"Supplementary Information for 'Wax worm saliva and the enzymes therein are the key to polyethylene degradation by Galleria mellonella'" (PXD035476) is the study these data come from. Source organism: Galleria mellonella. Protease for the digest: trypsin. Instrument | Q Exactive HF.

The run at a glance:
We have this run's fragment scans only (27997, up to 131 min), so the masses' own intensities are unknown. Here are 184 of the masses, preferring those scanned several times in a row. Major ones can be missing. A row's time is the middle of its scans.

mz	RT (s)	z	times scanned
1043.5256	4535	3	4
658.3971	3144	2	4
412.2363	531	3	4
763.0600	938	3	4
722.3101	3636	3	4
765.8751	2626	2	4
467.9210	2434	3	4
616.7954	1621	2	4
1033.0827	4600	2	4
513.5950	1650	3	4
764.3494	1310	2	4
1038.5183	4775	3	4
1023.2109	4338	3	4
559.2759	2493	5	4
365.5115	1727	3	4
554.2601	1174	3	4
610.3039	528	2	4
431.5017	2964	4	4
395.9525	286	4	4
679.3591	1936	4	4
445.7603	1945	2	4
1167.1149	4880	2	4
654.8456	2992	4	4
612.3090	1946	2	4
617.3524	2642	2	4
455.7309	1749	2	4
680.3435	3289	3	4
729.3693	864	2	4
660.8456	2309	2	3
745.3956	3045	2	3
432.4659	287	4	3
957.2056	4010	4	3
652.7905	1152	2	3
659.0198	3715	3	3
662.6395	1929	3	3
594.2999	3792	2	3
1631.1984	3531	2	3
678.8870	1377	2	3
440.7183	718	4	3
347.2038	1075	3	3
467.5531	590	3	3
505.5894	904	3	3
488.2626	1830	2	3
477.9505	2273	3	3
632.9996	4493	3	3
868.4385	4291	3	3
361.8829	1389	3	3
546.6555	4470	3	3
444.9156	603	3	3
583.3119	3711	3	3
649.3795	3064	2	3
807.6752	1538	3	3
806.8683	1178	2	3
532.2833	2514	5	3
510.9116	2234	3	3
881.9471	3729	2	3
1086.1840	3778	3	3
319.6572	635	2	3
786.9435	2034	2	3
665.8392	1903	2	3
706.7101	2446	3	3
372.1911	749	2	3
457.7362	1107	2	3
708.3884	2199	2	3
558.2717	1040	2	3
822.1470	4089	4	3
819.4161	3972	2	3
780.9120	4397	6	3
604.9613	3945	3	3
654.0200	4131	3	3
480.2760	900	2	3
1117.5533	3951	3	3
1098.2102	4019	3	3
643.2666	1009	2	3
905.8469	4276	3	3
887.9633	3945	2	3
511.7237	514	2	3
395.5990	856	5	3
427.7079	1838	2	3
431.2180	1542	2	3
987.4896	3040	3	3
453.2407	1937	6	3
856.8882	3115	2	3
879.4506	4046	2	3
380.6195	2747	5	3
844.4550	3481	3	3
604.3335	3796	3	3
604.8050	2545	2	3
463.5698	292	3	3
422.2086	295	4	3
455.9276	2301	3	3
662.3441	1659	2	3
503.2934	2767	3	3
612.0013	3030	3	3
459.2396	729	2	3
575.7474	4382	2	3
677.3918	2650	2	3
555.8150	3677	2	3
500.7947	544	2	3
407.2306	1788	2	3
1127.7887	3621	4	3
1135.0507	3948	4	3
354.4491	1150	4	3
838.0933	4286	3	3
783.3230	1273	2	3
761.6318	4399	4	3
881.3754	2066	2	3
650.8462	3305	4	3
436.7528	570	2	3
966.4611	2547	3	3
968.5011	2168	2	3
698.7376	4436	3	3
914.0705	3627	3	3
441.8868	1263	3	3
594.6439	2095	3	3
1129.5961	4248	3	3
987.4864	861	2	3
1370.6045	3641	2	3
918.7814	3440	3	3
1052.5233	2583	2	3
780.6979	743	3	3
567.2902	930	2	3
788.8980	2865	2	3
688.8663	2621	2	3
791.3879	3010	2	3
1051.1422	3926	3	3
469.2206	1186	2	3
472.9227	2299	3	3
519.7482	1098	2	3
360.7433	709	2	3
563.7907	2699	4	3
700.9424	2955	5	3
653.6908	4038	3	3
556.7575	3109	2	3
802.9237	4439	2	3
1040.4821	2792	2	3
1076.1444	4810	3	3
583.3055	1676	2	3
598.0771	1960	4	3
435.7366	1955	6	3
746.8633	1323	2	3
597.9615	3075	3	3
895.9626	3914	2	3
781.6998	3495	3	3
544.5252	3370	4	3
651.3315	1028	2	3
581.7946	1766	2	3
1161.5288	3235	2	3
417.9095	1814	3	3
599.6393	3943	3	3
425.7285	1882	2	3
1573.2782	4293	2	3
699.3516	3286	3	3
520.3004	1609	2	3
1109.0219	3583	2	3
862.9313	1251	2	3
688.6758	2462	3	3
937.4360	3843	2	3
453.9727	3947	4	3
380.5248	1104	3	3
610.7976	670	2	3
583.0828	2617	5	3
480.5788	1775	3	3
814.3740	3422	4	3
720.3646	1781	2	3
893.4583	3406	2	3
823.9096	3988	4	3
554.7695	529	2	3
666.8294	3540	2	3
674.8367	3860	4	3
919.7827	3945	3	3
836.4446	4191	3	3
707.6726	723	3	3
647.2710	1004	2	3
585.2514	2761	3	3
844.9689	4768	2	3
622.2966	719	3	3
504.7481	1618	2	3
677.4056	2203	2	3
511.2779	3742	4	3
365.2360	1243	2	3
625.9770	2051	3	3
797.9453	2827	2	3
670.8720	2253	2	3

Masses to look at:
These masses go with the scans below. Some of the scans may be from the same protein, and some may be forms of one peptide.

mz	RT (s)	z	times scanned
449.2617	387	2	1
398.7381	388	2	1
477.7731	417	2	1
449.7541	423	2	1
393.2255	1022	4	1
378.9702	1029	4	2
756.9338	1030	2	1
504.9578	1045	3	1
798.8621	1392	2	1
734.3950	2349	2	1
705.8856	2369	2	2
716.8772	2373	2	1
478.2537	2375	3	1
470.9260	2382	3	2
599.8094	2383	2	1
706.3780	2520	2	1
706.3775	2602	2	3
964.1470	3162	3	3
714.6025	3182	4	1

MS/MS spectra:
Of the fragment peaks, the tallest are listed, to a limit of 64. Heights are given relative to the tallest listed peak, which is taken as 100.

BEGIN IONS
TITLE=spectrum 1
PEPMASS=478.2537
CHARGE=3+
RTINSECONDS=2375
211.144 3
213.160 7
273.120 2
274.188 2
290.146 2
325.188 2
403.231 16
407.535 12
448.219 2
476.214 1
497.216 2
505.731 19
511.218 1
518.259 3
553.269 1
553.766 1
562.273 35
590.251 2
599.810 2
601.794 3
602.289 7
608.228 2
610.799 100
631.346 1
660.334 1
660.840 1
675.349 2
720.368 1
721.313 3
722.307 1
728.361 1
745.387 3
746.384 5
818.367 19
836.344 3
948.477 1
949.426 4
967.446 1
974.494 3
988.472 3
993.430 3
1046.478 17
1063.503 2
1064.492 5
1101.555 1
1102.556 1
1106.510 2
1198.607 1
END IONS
Likeliest peptide: LVPLNENLDIDR with a sodium ion in place of a proton (+21.982 Da) (unlocalised)
Certainty: 0.90
Protein: Chitinase-like protein EN03 isoform X1 (LOC113519442, A0A6J1X3D8)
What each peak is: {"211.144": "internal-PL", "213.160": "b2", "273.120": "y2-17", "290.146": "y2", "325.188": "internal-PLN", "403.231": "y3", "407.535": "y10^3", "476.214": "internal-PLNE[Cation:Na]", "497.216": "y8-17^2", "505.731": "y8^2", "518.259": "y4", "553.269": "y9-18^2", "553.766": "y9-18^2+i", "562.273": "y9^2", "601.794": "y10-18^2", "602.289": "y10-17^2", "610.799": "y10^2", "631.346": "y5", "660.334": "y11^2", "660.840": "y11^2+i", "728.361": "y6-17", "745.387": "y6", "993.430": "y8-17", "1106.510": "y9-17"}

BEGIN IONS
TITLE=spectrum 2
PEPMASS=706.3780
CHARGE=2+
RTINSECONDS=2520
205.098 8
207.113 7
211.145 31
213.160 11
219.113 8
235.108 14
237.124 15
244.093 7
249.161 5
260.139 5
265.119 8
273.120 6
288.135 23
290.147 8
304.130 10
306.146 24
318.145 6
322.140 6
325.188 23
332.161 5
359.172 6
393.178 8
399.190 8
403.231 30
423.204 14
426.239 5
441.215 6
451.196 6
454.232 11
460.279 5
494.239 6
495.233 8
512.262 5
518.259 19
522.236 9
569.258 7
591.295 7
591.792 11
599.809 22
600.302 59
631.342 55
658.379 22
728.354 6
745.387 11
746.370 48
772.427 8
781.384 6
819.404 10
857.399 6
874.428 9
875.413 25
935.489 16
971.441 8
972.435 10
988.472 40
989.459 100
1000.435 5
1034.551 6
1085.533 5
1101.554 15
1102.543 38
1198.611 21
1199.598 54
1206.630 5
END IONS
Relative to scan 1, the neutral mass is about 21.00 Da lighter. Shared peaks include that scan's b2, y2, y3, y4 and y5. Shifted by that mass, divided by the ion's charge: scan 1's y8^2 to 495.233, y10^2 to 600.302.
Likeliest peptide: LVPLNEN[Deamidated]LDIDR
Certainty: 0.98
Protein: Chitinase-like protein EN03 isoform X1 (LOC113519442, A0A6J1X3D8)
What each peak is: {"211.145": "internal-PL", "213.160": "b2", "244.093": "internal-NE", "273.120": "y2-17", "290.147": "y2", "325.188": "internal-PLN", "403.231": "y3", "454.232": "internal-PLNE", "495.233": "y8^2", "518.259": "y4", "569.258": "internal-PLNEN[Deamidated]", "591.295": "y10-18^2", "591.792": "y10-17^2", "600.302": "y10^2", "631.342": "y5", "728.354": "y6-18", "746.370": "y6", "857.399": "y7-18", "875.413": "y7", "971.441": "y8-18", "972.435": "y8-17", "989.459": "y8", "1102.543": "y9", "1199.598": "y10"}

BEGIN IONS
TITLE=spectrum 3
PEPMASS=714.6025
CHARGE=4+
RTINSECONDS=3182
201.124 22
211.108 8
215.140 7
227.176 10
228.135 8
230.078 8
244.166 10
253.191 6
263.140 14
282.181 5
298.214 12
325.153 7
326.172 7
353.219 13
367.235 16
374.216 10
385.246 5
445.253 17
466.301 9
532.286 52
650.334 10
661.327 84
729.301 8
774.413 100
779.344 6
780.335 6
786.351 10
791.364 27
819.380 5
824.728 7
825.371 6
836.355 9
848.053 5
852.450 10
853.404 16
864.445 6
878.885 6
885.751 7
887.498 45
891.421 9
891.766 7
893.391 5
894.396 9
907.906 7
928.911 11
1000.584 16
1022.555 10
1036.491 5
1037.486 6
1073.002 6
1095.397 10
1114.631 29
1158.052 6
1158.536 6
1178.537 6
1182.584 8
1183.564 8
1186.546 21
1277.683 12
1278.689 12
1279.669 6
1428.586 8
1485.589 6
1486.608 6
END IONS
Likeliest peptide: ALLSVGGDADNDDANKYNLLLESAQAR + a sodium ion in place of a proton (+21.982 Da) (site open)
Certainty: 0.90
Protein: Chitinase-like protein EN03 isoform X1 (LOC113519442, A0A6J1X3D8)
What each peak is: {"201.124": "internal-LS", "227.176": "internal-LL", "228.135": "internal-NL", "230.078": "internal-DN", "298.214": "b3", "367.235": "b4-18", "374.216": "y3", "385.246": "b4", "445.253": "y4", "466.301": "b5-18", "532.286": "y5", "661.327": "y6", "774.413": "y7", "791.364": "y22^3", "853.404": "y24^3", "864.445": "y15^2", "887.498": "y8", "1000.584": "y9", "1036.491": "y18^2", "1114.631": "y10", "1186.546": "y22^2", "1277.683": "y11", "1278.689": "y11+i"}

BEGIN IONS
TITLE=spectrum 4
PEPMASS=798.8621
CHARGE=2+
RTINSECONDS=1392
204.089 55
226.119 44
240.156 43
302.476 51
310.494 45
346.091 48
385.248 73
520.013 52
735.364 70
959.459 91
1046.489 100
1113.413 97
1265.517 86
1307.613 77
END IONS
Likeliest peptide: ALLSVGGDADNDDANK with a sodium ion in place of a proton (+21.982 Da); the site is not settled
Certainty: 0.40
Protein: Chitinase-like protein EN03 isoform X1 (LOC113519442, A0A6J1X3D8), if the peptide is right
What each peak is: {"385.248": "b4", "735.364": "b8", "1113.413": "y11", "1265.517": "b13"}

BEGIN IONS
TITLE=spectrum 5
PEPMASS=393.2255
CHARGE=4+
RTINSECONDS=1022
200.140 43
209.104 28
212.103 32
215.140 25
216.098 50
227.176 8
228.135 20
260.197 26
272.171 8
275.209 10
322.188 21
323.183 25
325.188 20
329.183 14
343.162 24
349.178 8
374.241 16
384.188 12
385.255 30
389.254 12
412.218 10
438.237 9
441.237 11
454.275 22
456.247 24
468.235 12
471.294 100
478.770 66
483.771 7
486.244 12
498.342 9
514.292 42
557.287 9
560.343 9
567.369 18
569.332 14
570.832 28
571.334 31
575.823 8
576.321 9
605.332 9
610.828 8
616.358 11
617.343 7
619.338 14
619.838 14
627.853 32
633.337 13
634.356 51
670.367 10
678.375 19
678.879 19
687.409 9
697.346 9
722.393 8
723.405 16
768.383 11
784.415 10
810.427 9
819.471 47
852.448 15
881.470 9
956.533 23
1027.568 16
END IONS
Likeliest peptide: TITNLAHK[Carbamidomethyl]YPNLK
Certainty: 0.85
Protein: Chitinase-like protein EN03 isoform X1 (LOC113519442, A0A6J1X3D8)
What each peak is: {"200.140": "internal-NL-28", "209.104": "internal-AH", "212.103": "internal-PN", "215.140": "b2", "216.098": "internal-TN", "228.135": "internal-NL", "260.197": "y2", "322.188": "internal-LAH", "323.183": "internal-HK[Carbamidomethyl]", "325.188": "internal-PNL", "329.183": "internal-ITN", "374.241": "y3", "412.218": "b4-18", "471.294": "y4", "478.770": "y7^2", "486.244": "internal-HK[Carbamidomethyl]Y", "514.292": "y8^2", "557.287": "internal-AHK[Carbamidomethyl]Y", "570.832": "y9^2", "571.334": "y9^2+i", "619.338": "y10-17^2", "619.838": "y10-17^2+i", "627.853": "y10^2", "634.356": "y5", "678.375": "y11^2", "678.879": "y11^2+i", "819.471": "y6", "956.533": "y7", "1027.568": "y8"}

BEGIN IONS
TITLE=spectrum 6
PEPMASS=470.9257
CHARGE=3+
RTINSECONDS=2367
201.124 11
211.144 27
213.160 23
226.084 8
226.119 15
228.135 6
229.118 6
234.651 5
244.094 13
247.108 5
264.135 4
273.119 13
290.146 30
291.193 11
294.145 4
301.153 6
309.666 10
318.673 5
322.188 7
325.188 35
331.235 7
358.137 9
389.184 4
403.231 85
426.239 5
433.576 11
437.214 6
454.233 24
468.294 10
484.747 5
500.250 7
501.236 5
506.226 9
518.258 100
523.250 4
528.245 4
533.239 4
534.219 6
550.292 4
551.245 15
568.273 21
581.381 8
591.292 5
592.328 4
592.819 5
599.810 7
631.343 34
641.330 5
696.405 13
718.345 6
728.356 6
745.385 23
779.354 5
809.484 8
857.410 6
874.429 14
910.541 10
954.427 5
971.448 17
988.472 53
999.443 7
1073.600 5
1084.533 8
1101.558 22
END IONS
Relative to scan 2, the neutral mass is about 0.99 Da lighter. Shared peaks include that scan's b2, y2, y3, y4 and y5. Moved by the same mass, divided by the ion's charge: scan 2's y6 to 745.385, y7 to 874.429, y8 to 988.472, y9 to 1101.558, y10^2 to 599.810.
Likeliest peptide: LVPLNENLDIDR
Certainty: 0.99
Protein: Chitinase-like protein EN03 isoform X1 (LOC113519442, A0A6J1X3D8)
What each peak is: {"201.124": "internal-LD-28", "213.160": "b2", "226.084": "internal-NE-18", "228.135": "internal-LN", "229.118": "internal-LD", "244.094": "internal-NE", "273.119": "y2-17", "290.146": "y2", "325.188": "internal-PLN", "358.137": "internal-NEN", "403.231": "y3", "454.233": "internal-PLNE", "500.250": "y4-18", "501.236": "y4-17", "518.258": "y4", "568.273": "internal-PLNEN", "591.292": "y10-17^2", "599.810": "y10^2", "631.343": "y5", "728.356": "y6-17", "745.385": "y6", "857.410": "y7-17", "874.429": "y7", "971.448": "y8-17", "988.472": "y8", "1084.533": "y9-17", "1101.558": "y9"}
Probable second peptide in the scan: LPQYTLDLHAIK, charge 3, m/z 471.27; its peaks: b2 211.144, y3 331.235, y4 468.294, y5 581.381, y6 696.405, y7 809.484, y8 910.541, y9 1073.600

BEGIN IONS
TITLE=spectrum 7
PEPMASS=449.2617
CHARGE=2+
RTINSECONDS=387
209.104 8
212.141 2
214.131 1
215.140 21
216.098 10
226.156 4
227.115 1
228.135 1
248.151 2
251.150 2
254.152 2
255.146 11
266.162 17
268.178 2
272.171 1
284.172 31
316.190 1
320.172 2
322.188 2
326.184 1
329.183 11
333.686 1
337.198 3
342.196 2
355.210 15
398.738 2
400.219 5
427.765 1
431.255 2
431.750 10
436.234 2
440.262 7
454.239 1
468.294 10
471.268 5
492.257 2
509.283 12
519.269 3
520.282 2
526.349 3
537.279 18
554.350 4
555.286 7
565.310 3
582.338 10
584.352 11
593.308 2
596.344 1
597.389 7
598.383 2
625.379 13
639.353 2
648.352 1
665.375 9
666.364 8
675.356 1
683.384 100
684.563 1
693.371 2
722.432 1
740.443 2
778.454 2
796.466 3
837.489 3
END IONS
Compared with scan 5, the neutral mass is about 672.36 Da lighter. Recurring here: scan 5's b2. Moved by the same mass, divided by the ion's charge: scan 5's y7 to 284.172 (y2 here), y8 to 355.210 (y3 here), y11^2 to 342.196 (y6^2 here).
Likeliest peptide: TITNLAHK
Certainty: 0.99
Protein: Chitinase-like protein EN03 isoform X1 (LOC113519442, A0A6J1X3D8)
What each peak is: {"209.104": "internal-AH", "215.140": "b2", "216.098": "internal-TN", "228.135": "internal-NL", "266.162": "y2-18", "284.172": "y2", "316.190": "b3", "322.188": "internal-LAH", "329.183": "internal-ITN", "333.686": "y6-17^2", "337.198": "y3-18", "342.196": "y6^2", "355.210": "y3", "398.738": "y7^2", "400.219": "internal-TNLA", "436.234": "internal-NLAH", "468.294": "y4", "565.310": "y5-17", "582.338": "y5", "596.344": "b6-18", "665.375": "y6-18", "666.364": "y6-17", "683.384": "y6", "778.454": "y7-18", "796.466": "y7"}

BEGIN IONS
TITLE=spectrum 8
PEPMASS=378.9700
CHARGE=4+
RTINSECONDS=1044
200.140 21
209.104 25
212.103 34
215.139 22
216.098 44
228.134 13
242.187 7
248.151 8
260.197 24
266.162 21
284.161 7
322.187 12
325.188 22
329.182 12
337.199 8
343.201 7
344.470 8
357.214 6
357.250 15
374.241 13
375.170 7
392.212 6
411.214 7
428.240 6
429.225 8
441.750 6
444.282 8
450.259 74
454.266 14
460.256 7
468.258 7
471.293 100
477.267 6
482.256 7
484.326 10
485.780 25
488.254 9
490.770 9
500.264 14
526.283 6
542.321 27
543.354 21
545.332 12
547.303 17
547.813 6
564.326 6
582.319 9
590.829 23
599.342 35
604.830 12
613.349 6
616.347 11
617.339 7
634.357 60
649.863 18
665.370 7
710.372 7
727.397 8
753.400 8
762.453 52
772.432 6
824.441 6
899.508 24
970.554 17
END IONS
Relative to scan 5, this peptide measures about 57.02 Da lighter. The peaks in common include scan 5's b2, y2, y3, y4 and y5. Moved by the same mass, divided by the ion's charge: scan 5's y6 to 762.453, y7 to 899.508, y7^2 to 450.259, y8 to 970.554, y8^2 to 485.780.
Likeliest peptide: TITNLAHKYPNLK
Certainty: 0.99
Protein: Chitinase-like protein EN03 isoform X1 (LOC113519442, A0A6J1X3D8)
What each peak is: {"200.140": "internal-NL-28", "209.104": "internal-AH", "212.103": "internal-PN", "215.139": "b2", "216.098": "internal-TN", "228.134": "internal-NL", "242.187": "y2-18", "260.197": "y2", "266.162": "internal-HK", "322.187": "internal-LAH", "325.188": "internal-PNL", "329.182": "internal-ITN", "337.199": "internal-AHK", "357.214": "y3-17", "374.241": "y3", "375.170": "internal-YPN", "429.225": "internal-HKY", "441.750": "y7-17^2", "450.259": "y7^2", "454.266": "y4-17", "471.293": "y4", "477.267": "y8-17^2", "485.780": "y8^2", "488.254": "internal-YPNL", "500.264": "internal-AHKY", "526.283": "b5-17", "542.321": "y9^2", "590.829": "y10-17^2", "599.342": "y10^2", "634.357": "y5", "649.863": "y11^2", "762.453": "y6", "899.508": "y7", "970.554": "y8"}

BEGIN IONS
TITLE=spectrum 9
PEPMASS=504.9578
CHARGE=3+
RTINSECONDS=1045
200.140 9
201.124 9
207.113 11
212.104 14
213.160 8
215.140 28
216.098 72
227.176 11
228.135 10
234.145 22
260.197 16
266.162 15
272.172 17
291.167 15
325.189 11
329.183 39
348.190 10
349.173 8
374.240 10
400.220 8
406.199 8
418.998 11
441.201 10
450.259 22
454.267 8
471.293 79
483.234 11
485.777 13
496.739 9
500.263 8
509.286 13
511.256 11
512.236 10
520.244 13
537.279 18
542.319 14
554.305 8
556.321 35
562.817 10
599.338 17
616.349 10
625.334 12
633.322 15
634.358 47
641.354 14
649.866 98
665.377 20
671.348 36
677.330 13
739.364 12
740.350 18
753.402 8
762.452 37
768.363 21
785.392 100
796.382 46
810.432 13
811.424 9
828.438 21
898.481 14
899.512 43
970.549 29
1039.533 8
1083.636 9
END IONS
Same neutral mass as scan 8, in a different charge state and at about the same time. Shared peaks include that scan's y6, y7, y7^2, y8, y8^2, y9^2, y10^2 and y11^2.
Likeliest peptide: TITNLAHKYPNLK
Certainty: 0.99
Protein: Chitinase-like protein EN03 isoform X1 (LOC113519442, A0A6J1X3D8)
What each peak is: {"215.140": "b2", "260.197": "y2", "325.189": "internal-PNL", "329.183": "internal-ITN", "374.240": "y3", "400.220": "internal-TNLA", "450.259": "y7^2", "454.267": "y4-17", "471.293": "y4", "485.777": "y8^2", "500.263": "internal-AHKY", "542.319": "y9^2", "599.338": "y10^2", "634.358": "y5", "641.354": "y11-17^2", "649.866": "y11^2", "762.452": "y6", "899.512": "y7", "970.549": "y8", "1083.636": "y9"}

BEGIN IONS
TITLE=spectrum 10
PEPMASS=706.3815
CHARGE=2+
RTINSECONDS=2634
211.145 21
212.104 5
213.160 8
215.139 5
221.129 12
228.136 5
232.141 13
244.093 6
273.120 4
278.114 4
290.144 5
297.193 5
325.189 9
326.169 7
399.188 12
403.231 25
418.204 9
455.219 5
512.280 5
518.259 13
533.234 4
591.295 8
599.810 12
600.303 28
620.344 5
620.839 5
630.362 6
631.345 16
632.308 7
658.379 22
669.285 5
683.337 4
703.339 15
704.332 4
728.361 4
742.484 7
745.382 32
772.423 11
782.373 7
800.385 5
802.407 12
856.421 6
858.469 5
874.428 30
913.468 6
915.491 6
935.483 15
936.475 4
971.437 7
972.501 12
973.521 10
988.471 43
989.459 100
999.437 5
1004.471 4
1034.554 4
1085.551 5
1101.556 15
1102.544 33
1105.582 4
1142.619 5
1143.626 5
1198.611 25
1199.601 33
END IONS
Same precursor as scan 2, but 2 min later. A modification may sit on another residue here, which would move the fragments between the two sites. The peaks in common include that scan's y2, y3, y4, y5, y8, y9, y10 and y10^2.
Likeliest peptide: LVPLN[Deamidated]ENLDIDR
Certainty: 0.50
Also possible: LVPLNENLDIDR isolated at M+1 [0.35]
The extra dalton could be deamidation or an isotope peak.
Protein: Chitinase-like protein EN03 isoform X1 (LOC113519442, A0A6J1X3D8)
What each peak is for the first candidate: {"211.145": "internal-PL", "213.160": "b2", "228.136": "internal-NL", "244.093": "internal-EN", "273.120": "y2-17", "290.144": "y2", "403.231": "y3", "455.219": "internal-PLN[Deamidated]E", "518.259": "y4", "591.295": "y10-18^2", "600.303": "y10^2", "631.345": "y5", "728.361": "y6-17", "745.382": "y6", "856.421": "y7-18", "874.428": "y7", "971.437": "y8-18", "989.459": "y8", "1102.544": "y9", "1105.582": "b10-17", "1199.601": "y10"}

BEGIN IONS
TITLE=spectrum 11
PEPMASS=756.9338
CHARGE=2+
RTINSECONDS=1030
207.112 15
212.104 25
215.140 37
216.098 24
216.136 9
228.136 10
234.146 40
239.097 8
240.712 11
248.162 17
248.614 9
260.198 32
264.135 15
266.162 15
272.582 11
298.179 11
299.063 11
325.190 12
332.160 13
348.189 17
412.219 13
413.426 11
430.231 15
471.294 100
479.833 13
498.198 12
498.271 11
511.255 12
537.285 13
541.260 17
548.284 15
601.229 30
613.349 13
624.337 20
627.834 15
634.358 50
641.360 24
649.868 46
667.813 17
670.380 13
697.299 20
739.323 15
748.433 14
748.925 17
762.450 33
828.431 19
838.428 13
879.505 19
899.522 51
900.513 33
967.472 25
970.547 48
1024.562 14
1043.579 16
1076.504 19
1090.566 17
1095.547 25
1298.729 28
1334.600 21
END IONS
The same neutral mass as scan 9, in a different charge state and at about the same time. Shared peaks include that scan's b2, y2, y4, y5, y6, y7, y8 and y11^2.
Likeliest peptide: TITNLAHKYPNLK
Certainty: 0.99
Protein: Chitinase-like protein EN03 isoform X1 (LOC113519442, A0A6J1X3D8)
What each peak is: {"212.104": "internal-PN", "215.140": "b2", "216.098": "internal-TN", "228.136": "internal-NL", "260.198": "y2", "266.162": "internal-HK", "298.179": "b3-18", "325.190": "internal-PNL", "412.219": "b4-18", "430.231": "b4", "471.294": "y4", "634.358": "y5", "641.360": "y11-17^2", "649.868": "y11^2", "762.450": "y6", "879.505": "b8", "899.522": "y7", "970.547": "y8", "1024.562": "b9-18", "1298.729": "y11"}

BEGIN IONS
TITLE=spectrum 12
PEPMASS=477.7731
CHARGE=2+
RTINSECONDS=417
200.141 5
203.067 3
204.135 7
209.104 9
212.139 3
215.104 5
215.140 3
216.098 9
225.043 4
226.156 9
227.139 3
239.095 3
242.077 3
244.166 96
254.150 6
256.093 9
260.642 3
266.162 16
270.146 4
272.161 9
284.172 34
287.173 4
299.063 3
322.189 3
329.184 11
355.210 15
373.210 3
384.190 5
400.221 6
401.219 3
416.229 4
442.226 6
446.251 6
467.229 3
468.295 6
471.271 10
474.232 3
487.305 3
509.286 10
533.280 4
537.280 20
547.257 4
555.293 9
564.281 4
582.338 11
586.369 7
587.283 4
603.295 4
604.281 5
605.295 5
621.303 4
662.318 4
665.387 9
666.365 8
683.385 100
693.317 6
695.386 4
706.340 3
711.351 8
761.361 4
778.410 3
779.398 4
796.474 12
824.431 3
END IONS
Compared with scan 7, this peptide measures about 57.02 Da heavier. The peaks in common include that scan's y2, y3, y4, y5, y6 and y7. Shifted by that mass: scan 7's b2 to 272.161, b3 to 373.210.
Likeliest peptide: [Carbamidomethyl]-TITNLAHK
Certainty: 0.85
Protein: Chitinase-like protein EN03 isoform X1 (LOC113519442, A0A6J1X3D8)
What each peak is: {"209.104": "internal-AH", "215.140": "internal-IT", "216.098": "internal-TN", "244.166": "a2", "254.150": "b2-18", "266.162": "y2-18", "272.161": "b2", "284.172": "y2", "322.189": "internal-LAH", "329.184": "internal-ITN", "355.210": "y3", "373.210": "b3", "400.221": "internal-TNLA", "468.295": "y4", "582.338": "y5", "666.365": "y6-17", "683.385": "y6", "796.474": "y7"}

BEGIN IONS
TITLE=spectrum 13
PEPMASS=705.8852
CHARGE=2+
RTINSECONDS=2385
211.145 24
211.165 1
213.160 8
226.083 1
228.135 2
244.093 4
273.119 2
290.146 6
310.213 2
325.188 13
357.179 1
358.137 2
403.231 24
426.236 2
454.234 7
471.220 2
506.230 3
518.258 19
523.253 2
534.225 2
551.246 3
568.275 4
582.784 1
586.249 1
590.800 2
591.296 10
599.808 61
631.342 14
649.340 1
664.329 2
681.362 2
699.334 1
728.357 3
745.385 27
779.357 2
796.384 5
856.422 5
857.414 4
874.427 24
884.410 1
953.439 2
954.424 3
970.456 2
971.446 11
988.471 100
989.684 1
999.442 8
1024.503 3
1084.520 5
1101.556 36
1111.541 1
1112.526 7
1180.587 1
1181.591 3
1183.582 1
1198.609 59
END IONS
Same neutral mass as scan 6, in a different charge state and at about the same time. Shared peaks include that scan's y3, y4, y5, y6, y7, y8, y9 and y10^2.
Likeliest peptide: LVPLNENLDIDR
Certainty: 0.99
Protein: Chitinase-like protein EN03 isoform X1 (LOC113519442, A0A6J1X3D8)
What each peak is: {"211.145": "internal-PL", "213.160": "b2", "226.083": "internal-NE-18", "228.135": "internal-LN", "244.093": "internal-NE", "273.119": "y2-17", "290.146": "y2", "310.213": "b3", "325.188": "internal-PLN", "357.179": "internal-LNE", "358.137": "internal-NEN", "403.231": "y3", "471.220": "internal-LNEN", "518.258": "y4", "568.275": "internal-PLNEN", "590.800": "y10-18^2", "591.296": "y10-17^2", "599.808": "y10^2", "631.342": "y5", "649.340": "y11^2", "681.362": "internal-PLNENL", "728.357": "y6-17", "745.385": "y6", "856.422": "y7-18", "874.427": "y7", "970.456": "y8-18", "971.446": "y8-17", "988.471": "y8", "1084.520": "y9-17", "1101.556": "y9", "1181.591": "y10-17", "1198.609": "y10"}

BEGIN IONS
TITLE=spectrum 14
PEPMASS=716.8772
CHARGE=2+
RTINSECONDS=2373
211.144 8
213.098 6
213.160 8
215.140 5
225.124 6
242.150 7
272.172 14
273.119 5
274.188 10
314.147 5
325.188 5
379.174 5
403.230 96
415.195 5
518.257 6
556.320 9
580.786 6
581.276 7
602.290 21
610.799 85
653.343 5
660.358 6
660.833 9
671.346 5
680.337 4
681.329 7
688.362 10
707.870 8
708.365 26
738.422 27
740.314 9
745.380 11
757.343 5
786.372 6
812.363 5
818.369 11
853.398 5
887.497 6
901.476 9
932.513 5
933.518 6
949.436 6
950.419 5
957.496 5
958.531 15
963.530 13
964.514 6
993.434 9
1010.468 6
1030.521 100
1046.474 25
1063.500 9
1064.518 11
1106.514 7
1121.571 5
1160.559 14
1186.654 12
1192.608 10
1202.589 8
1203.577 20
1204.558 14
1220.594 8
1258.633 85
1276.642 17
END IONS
Same neutral mass as scan 1, in a different charge state and at about the same time. The peaks in common include scan 1's b2, y3, y4, y6 and y10^2.
Likeliest peptide: LVPLNENLDIDR, carrying a sodium ion in place of a proton (+21.982 Da) at an undetermined site
Certainty: 0.90
Protein: Chitinase-like protein EN03 isoform X1 (LOC113519442, A0A6J1X3D8)
What each peak is: {"211.144": "internal-PL", "213.160": "b2", "273.119": "y2-17", "325.188": "internal-PLN", "403.230": "y3", "518.257": "y4", "602.290": "y10-17^2", "610.799": "y10^2", "671.346": "b6-17", "688.362": "b6", "707.870": "p-18^2", "708.365": "p-17^2", "745.380": "y6", "993.434": "y8-17", "1030.521": "b9", "1106.514": "y9-17", "1202.589": "y10-18", "1203.577": "y10-17", "1220.594": "y10", "1258.633": "b11"}

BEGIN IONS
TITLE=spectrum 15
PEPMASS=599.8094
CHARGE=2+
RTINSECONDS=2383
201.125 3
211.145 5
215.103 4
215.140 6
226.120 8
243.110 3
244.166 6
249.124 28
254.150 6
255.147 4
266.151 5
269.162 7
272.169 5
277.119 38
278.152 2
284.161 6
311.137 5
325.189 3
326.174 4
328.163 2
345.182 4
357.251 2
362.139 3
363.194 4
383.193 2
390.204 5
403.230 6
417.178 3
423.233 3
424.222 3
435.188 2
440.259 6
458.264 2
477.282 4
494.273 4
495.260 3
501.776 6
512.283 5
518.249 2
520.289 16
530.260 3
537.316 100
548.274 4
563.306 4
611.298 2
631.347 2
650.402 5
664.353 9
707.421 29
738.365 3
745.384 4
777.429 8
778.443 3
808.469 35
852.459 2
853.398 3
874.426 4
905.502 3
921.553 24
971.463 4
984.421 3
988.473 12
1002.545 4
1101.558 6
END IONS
Against scan 6, this peptide measures about 212.15 Da lighter. Recurring here: scan 6's y3, y4, y5, y6, y7, y8 and y9.
Likeliest peptide: PLNENLDIDR
Certainty: 0.90
Protein: Chitinase-like protein EN03 isoform X1 (LOC113519442, A0A6J1X3D8)
What each peak is: {"211.145": "b2", "325.189": "b3", "403.230": "y3", "518.249": "y4", "631.347": "y5", "745.384": "y6", "874.426": "y7", "988.473": "y8", "1101.558": "y9"}

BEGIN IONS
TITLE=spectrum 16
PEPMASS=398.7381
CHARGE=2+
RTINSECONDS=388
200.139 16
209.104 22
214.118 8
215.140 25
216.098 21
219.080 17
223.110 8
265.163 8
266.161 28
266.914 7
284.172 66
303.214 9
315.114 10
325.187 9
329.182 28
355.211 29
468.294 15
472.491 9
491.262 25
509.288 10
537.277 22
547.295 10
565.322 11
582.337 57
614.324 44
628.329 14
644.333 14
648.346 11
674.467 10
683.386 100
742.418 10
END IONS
Compared with scan 7, the neutral mass is about 101.05 Da lighter. Shared peaks include scan 7's y2, y3, y4, y5 and y6. Moved by the same mass: scan 7's b3 to 215.140 (b2 here).
Likeliest peptide: ITNLAHK
Certainty: 0.99
Protein: Chitinase-like protein EN03 isoform X1 (LOC113519442, A0A6J1X3D8)
What each peak is: {"209.104": "internal-AH", "215.140": "b2", "216.098": "internal-TN", "266.161": "y2-18", "284.172": "y2", "329.182": "b3", "355.211": "y3", "468.294": "y4", "582.337": "y5", "683.386": "y6"}

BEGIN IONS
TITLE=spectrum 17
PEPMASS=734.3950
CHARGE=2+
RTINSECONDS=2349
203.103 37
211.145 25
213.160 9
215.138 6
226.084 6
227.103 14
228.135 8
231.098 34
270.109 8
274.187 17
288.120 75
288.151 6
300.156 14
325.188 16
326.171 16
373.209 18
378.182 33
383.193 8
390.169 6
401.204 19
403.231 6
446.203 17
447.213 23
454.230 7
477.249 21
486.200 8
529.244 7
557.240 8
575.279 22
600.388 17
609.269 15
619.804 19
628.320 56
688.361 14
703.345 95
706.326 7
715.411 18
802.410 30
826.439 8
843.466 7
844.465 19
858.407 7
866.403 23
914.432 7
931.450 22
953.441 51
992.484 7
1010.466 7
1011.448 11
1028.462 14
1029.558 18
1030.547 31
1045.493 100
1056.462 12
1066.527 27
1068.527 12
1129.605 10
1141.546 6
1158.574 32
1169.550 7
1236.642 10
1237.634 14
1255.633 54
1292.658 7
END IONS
Compared with scan 13, this peptide measures about 57.02 Da heavier. The peaks in common include that scan's b2 and y3. Shifted by that mass: that scan's y4 to 575.279, y5 to 688.361, y6 to 802.410, y7 to 931.450, y8 to 1045.493.
Likeliest peptide: LVPLNENLD[Carbamidomethyl]IDR
Certainty: 0.70
Protein: Chitinase-like protein EN03 isoform X1 (LOC113519442, A0A6J1X3D8), if the peptide is right
What each peak is: {"213.160": "b2", "325.188": "internal-PLN", "403.231": "y3", "454.230": "internal-PLNE", "575.279": "y4", "619.804": "y10-17^2", "628.320": "y10^2", "688.361": "y5", "802.410": "y6", "914.432": "y7-17", "931.450": "y7", "1028.462": "y8-17", "1045.493": "y8", "1141.546": "y9-17", "1158.574": "y9", "1237.634": "y10-18", "1255.633": "y10"}

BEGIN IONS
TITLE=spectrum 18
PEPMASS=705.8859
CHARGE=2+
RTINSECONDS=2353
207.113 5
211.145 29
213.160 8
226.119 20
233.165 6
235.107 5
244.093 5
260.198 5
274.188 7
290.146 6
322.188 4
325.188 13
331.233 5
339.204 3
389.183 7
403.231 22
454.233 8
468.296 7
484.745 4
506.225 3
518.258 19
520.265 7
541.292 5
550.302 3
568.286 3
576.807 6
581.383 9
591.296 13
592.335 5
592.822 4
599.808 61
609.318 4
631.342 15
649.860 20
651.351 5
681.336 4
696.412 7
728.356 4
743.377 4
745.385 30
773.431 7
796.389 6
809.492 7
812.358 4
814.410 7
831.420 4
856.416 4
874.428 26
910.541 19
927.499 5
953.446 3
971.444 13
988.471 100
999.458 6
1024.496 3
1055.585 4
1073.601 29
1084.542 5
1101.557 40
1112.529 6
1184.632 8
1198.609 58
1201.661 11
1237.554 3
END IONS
The same precursor as scan 13. Shared peaks include that scan's y4, y5, y6, y7, y8, y9, y10 and y10^2.
Likeliest peptide: LVPLNENLDIDR
Certainty: 0.99
Protein: Chitinase-like protein EN03 isoform X1 (LOC113519442, A0A6J1X3D8)
What each peak is: {"211.145": "internal-PL", "213.160": "b2", "244.093": "internal-NE", "290.146": "y2", "325.188": "internal-PLN", "403.231": "y3", "454.233": "internal-PLNE", "518.258": "y4", "591.296": "y10-17^2", "599.808": "y10^2", "631.342": "y5", "728.356": "y6-17", "745.385": "y6", "856.416": "y7-18", "874.428": "y7", "971.444": "y8-17", "988.471": "y8", "1101.557": "y9", "1198.609": "y10"}

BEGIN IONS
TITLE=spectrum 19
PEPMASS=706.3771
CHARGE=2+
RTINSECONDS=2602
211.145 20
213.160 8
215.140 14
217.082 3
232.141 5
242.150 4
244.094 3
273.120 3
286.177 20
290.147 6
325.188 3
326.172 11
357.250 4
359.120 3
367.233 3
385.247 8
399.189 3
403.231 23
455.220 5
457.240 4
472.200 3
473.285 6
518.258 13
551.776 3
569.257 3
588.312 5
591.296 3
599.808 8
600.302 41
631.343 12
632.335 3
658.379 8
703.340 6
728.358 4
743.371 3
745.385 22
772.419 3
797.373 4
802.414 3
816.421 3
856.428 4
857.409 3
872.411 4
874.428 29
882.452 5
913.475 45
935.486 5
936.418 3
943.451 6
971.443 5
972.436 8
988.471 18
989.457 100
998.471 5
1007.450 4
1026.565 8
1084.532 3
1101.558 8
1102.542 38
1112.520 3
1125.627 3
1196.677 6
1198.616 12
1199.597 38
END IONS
Same precursor as scan 2. A modification may sit on another residue here, which would move the fragments between the two sites. Recurring here: scan 2's y2, y3, y4, y5, y8, y9, y10 and y10^2.
Likeliest peptide: LVPLN[Deamidated]ENLDIDR
Certainty: 0.99
Protein: Chitinase-like protein EN03 isoform X1 (LOC113519442, A0A6J1X3D8)
What each peak is: {"211.145": "internal-PL", "213.160": "b2", "244.094": "internal-EN", "273.120": "y2-17", "290.147": "y2", "326.172": "internal-PLN[Deamidated]", "359.120": "internal-N[Deamidated]EN", "403.231": "y3", "518.258": "y4", "551.776": "y9^2", "569.257": "internal-PLN[Deamidated]EN", "591.296": "y10-18^2", "600.302": "y10^2", "631.343": "y5", "728.358": "y6-17", "745.385": "y6", "857.409": "y7-17", "874.428": "y7", "971.443": "y8-18", "972.436": "y8-17", "989.457": "y8", "1084.532": "y9-18", "1102.542": "y9", "1199.597": "y10"}

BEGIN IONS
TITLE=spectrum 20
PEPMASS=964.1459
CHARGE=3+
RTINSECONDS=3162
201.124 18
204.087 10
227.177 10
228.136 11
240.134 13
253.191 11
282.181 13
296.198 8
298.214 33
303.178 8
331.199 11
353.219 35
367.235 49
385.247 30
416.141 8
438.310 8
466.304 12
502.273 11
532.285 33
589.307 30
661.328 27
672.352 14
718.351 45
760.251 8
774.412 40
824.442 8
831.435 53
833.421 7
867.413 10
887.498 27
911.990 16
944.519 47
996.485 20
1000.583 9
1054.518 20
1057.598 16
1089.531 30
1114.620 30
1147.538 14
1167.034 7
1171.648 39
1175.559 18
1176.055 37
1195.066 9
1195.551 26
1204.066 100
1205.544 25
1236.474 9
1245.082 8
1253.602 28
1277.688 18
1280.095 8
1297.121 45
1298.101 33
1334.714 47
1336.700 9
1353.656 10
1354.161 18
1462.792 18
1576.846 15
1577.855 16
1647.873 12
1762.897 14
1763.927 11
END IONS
Likeliest peptide: no confident match

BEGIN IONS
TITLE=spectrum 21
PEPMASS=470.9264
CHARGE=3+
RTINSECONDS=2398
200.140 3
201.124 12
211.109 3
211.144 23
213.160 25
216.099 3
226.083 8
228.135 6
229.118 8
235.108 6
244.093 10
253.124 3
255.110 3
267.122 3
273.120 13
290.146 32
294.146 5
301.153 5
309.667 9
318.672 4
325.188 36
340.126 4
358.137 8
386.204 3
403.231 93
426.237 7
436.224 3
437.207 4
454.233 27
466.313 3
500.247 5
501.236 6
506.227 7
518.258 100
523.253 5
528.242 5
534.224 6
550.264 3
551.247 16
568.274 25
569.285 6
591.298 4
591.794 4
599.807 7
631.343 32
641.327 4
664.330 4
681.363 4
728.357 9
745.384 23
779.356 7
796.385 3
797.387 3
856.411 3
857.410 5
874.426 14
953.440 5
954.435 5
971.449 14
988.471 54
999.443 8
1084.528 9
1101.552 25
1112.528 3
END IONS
Same neutral mass as scan 18, in a different charge state. The peaks in common include scan 18's y3, y4, y5, y6, y7, y8, y9 and y10^2.
Likeliest peptide: LVPLNENLDIDR
Certainty: 0.99
Protein: Chitinase-like protein EN03 isoform X1 (LOC113519442, A0A6J1X3D8)
What each peak is: {"200.140": "internal-LN-28", "201.124": "internal-LD-28", "211.144": "internal-PL", "213.160": "b2", "216.099": "internal-NE-28", "226.083": "internal-NE-18", "228.135": "internal-LN", "229.118": "internal-LD", "244.093": "internal-NE", "273.120": "y2-17", "290.146": "y2", "325.188": "internal-PLN", "340.126": "internal-NEN-18", "358.137": "internal-NEN", "386.204": "y3-17", "403.231": "y3", "454.233": "internal-PLNE", "500.247": "y4-18", "501.236": "y4-17", "518.258": "y4", "568.274": "internal-PLNEN", "591.298": "y10-17^2", "591.794": "y10-17^2+i", "599.807": "y10^2", "631.343": "y5", "728.357": "y6-17", "745.384": "y6", "856.411": "y7-18", "874.426": "y7", "971.449": "y8-17", "988.471": "y8", "1084.528": "y9-17", "1101.552": "y9"}

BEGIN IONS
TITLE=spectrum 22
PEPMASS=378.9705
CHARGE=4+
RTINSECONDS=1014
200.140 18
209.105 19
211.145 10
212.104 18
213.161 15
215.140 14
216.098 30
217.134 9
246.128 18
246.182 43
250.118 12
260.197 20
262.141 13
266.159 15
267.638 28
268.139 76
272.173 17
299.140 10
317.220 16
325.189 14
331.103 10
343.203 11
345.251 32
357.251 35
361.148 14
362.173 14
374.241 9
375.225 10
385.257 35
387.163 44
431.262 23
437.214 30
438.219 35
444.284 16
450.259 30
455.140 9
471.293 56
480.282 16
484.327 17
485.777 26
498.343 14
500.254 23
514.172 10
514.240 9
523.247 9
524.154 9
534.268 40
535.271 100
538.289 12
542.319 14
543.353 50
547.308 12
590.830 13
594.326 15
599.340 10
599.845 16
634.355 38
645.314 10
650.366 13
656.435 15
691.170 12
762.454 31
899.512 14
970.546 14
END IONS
Same neutral mass as scan 11, in a different charge state and at about the same time. The peaks in common include scan 11's b2, y2, y4, y5, y6, y7 and y8.
Likeliest peptide: TITNLAHKYPNLK
Certainty: 0.99
Protein: Chitinase-like protein EN03 isoform X1 (LOC113519442, A0A6J1X3D8)
What each peak is: {"215.140": "b2", "260.197": "y2", "325.189": "internal-PNL", "374.241": "y3", "450.259": "y7^2", "471.293": "y4", "485.777": "y8^2", "542.319": "y9^2", "590.830": "y10-17^2", "599.340": "y10^2", "634.355": "y5", "762.454": "y6", "899.512": "y7", "970.546": "y8"}

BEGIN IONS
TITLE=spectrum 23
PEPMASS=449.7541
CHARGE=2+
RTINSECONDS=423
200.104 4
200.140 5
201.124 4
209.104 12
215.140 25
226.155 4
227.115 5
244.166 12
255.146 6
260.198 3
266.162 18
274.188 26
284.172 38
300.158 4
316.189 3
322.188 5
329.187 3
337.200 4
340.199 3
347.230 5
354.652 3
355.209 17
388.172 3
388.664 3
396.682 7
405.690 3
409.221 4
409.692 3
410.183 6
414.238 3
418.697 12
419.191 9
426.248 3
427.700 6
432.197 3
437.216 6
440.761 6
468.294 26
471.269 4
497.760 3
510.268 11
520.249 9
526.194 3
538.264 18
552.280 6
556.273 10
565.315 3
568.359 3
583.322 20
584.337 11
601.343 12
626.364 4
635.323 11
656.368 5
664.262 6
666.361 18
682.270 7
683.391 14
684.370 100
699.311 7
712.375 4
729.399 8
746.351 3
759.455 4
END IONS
Relative to scan 7, this peptide measures about 0.98 Da heavier. Shared peaks include scan 7's b2, b3, y2, y3 and y4. Shifted by that mass: scan 7's y5 to 583.322, y6 to 684.370.
Likeliest peptide: TITN[Deamidated]LAHK
Certainty: 0.99
Protein: Chitinase-like protein EN03 isoform X1 (LOC113519442, A0A6J1X3D8)
What each peak is: {"209.104": "internal-AH", "215.140": "b2", "266.162": "y2-18", "284.172": "y2", "300.158": "internal-N[Deamidated]LA", "316.189": "b3", "322.188": "internal-LAH", "337.200": "y3-18", "355.209": "y3", "437.216": "internal-N[Deamidated]LAH", "468.294": "y4", "583.322": "y5", "666.361": "y6-18", "684.370": "y6"}

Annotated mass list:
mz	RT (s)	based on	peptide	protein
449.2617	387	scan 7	TITNLAHK	Chitinase-like protein EN03 isoform X1 (A0A6J1X3D8)
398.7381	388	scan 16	ITNLAHK	Chitinase-like protein EN03 isoform X1 (A0A6J1X3D8)
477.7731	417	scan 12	[Carbamidomethyl]-TITNLAHK	Chitinase-like protein EN03 isoform X1 (A0A6J1X3D8)
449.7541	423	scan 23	TITN[Deamidated]LAHK	Chitinase-like protein EN03 isoform X1 (A0A6J1X3D8)
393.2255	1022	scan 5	TITNLAHK[Carbamidomethyl]YPNLK	Chitinase-like protein EN03 isoform X1 (A0A6J1X3D8)
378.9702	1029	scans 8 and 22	TITNLAHKYPNLK	Chitinase-like protein EN03 isoform X1 (A0A6J1X3D8)
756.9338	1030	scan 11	TITNLAHKYPNLK	Chitinase-like protein EN03 isoform X1 (A0A6J1X3D8)
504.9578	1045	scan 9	TITNLAHKYPNLK	Chitinase-like protein EN03 isoform X1 (A0A6J1X3D8)
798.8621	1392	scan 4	ALLSVGGDADNDDANK and a sodium ion in place of a proton (+21.982 Da), position not fixed by the fragments (only a guess)	Chitinase-like protein EN03 isoform X1 (A0A6J1X3D8), if the peptide is right
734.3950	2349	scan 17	LVPLNENLD[Carbamidomethyl]IDR (uncertain)	Chitinase-like protein EN03 isoform X1 (A0A6J1X3D8), if the peptide is right
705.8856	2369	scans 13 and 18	LVPLNENLDIDR	Chitinase-like protein EN03 isoform X1 (A0A6J1X3D8)
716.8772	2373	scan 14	LVPLNENLDIDR + a sodium ion in place of a proton (+21.982 Da) (site open)	Chitinase-like protein EN03 isoform X1 (A0A6J1X3D8)
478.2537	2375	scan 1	LVPLNENLDIDR + a sodium ion in place of a proton (+21.982 Da) (site open)	Chitinase-like protein EN03 isoform X1 (A0A6J1X3D8)
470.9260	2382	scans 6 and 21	LVPLNENLDIDR	Chitinase-like protein EN03 isoform X1 (A0A6J1X3D8)
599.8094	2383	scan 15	PLNENLDIDR	Chitinase-like protein EN03 isoform X1 (A0A6J1X3D8)
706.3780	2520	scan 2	LVPLNEN[Deamidated]LDIDR	Chitinase-like protein EN03 isoform X1 (A0A6J1X3D8)
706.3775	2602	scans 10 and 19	LVPLN[Deamidated]ENLDIDR	Chitinase-like protein EN03 isoform X1 (A0A6J1X3D8)
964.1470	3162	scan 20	unlabelled	-
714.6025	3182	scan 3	ALLSVGGDADNDDANKYNLLLESAQAR with a sodium ion in place of a proton (+21.982 Da); the site is not settled	Chitinase-like protein EN03 isoform X1 (A0A6J1X3D8)

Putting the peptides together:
- Scans 1, 2, 3, 5, 6, 7, 8, 9, 10, 11, 12, 13, 14, 15, 16, 18, 19, 21, 22 and 23: 6 peptides of Chitinase-like protein EN03 isoform X1 (LOC113519442, A0A6J1X3D8). These scans cover residues 78-89 and 96-135 of its 443 residues. Scans 4 and 17 may belong here too.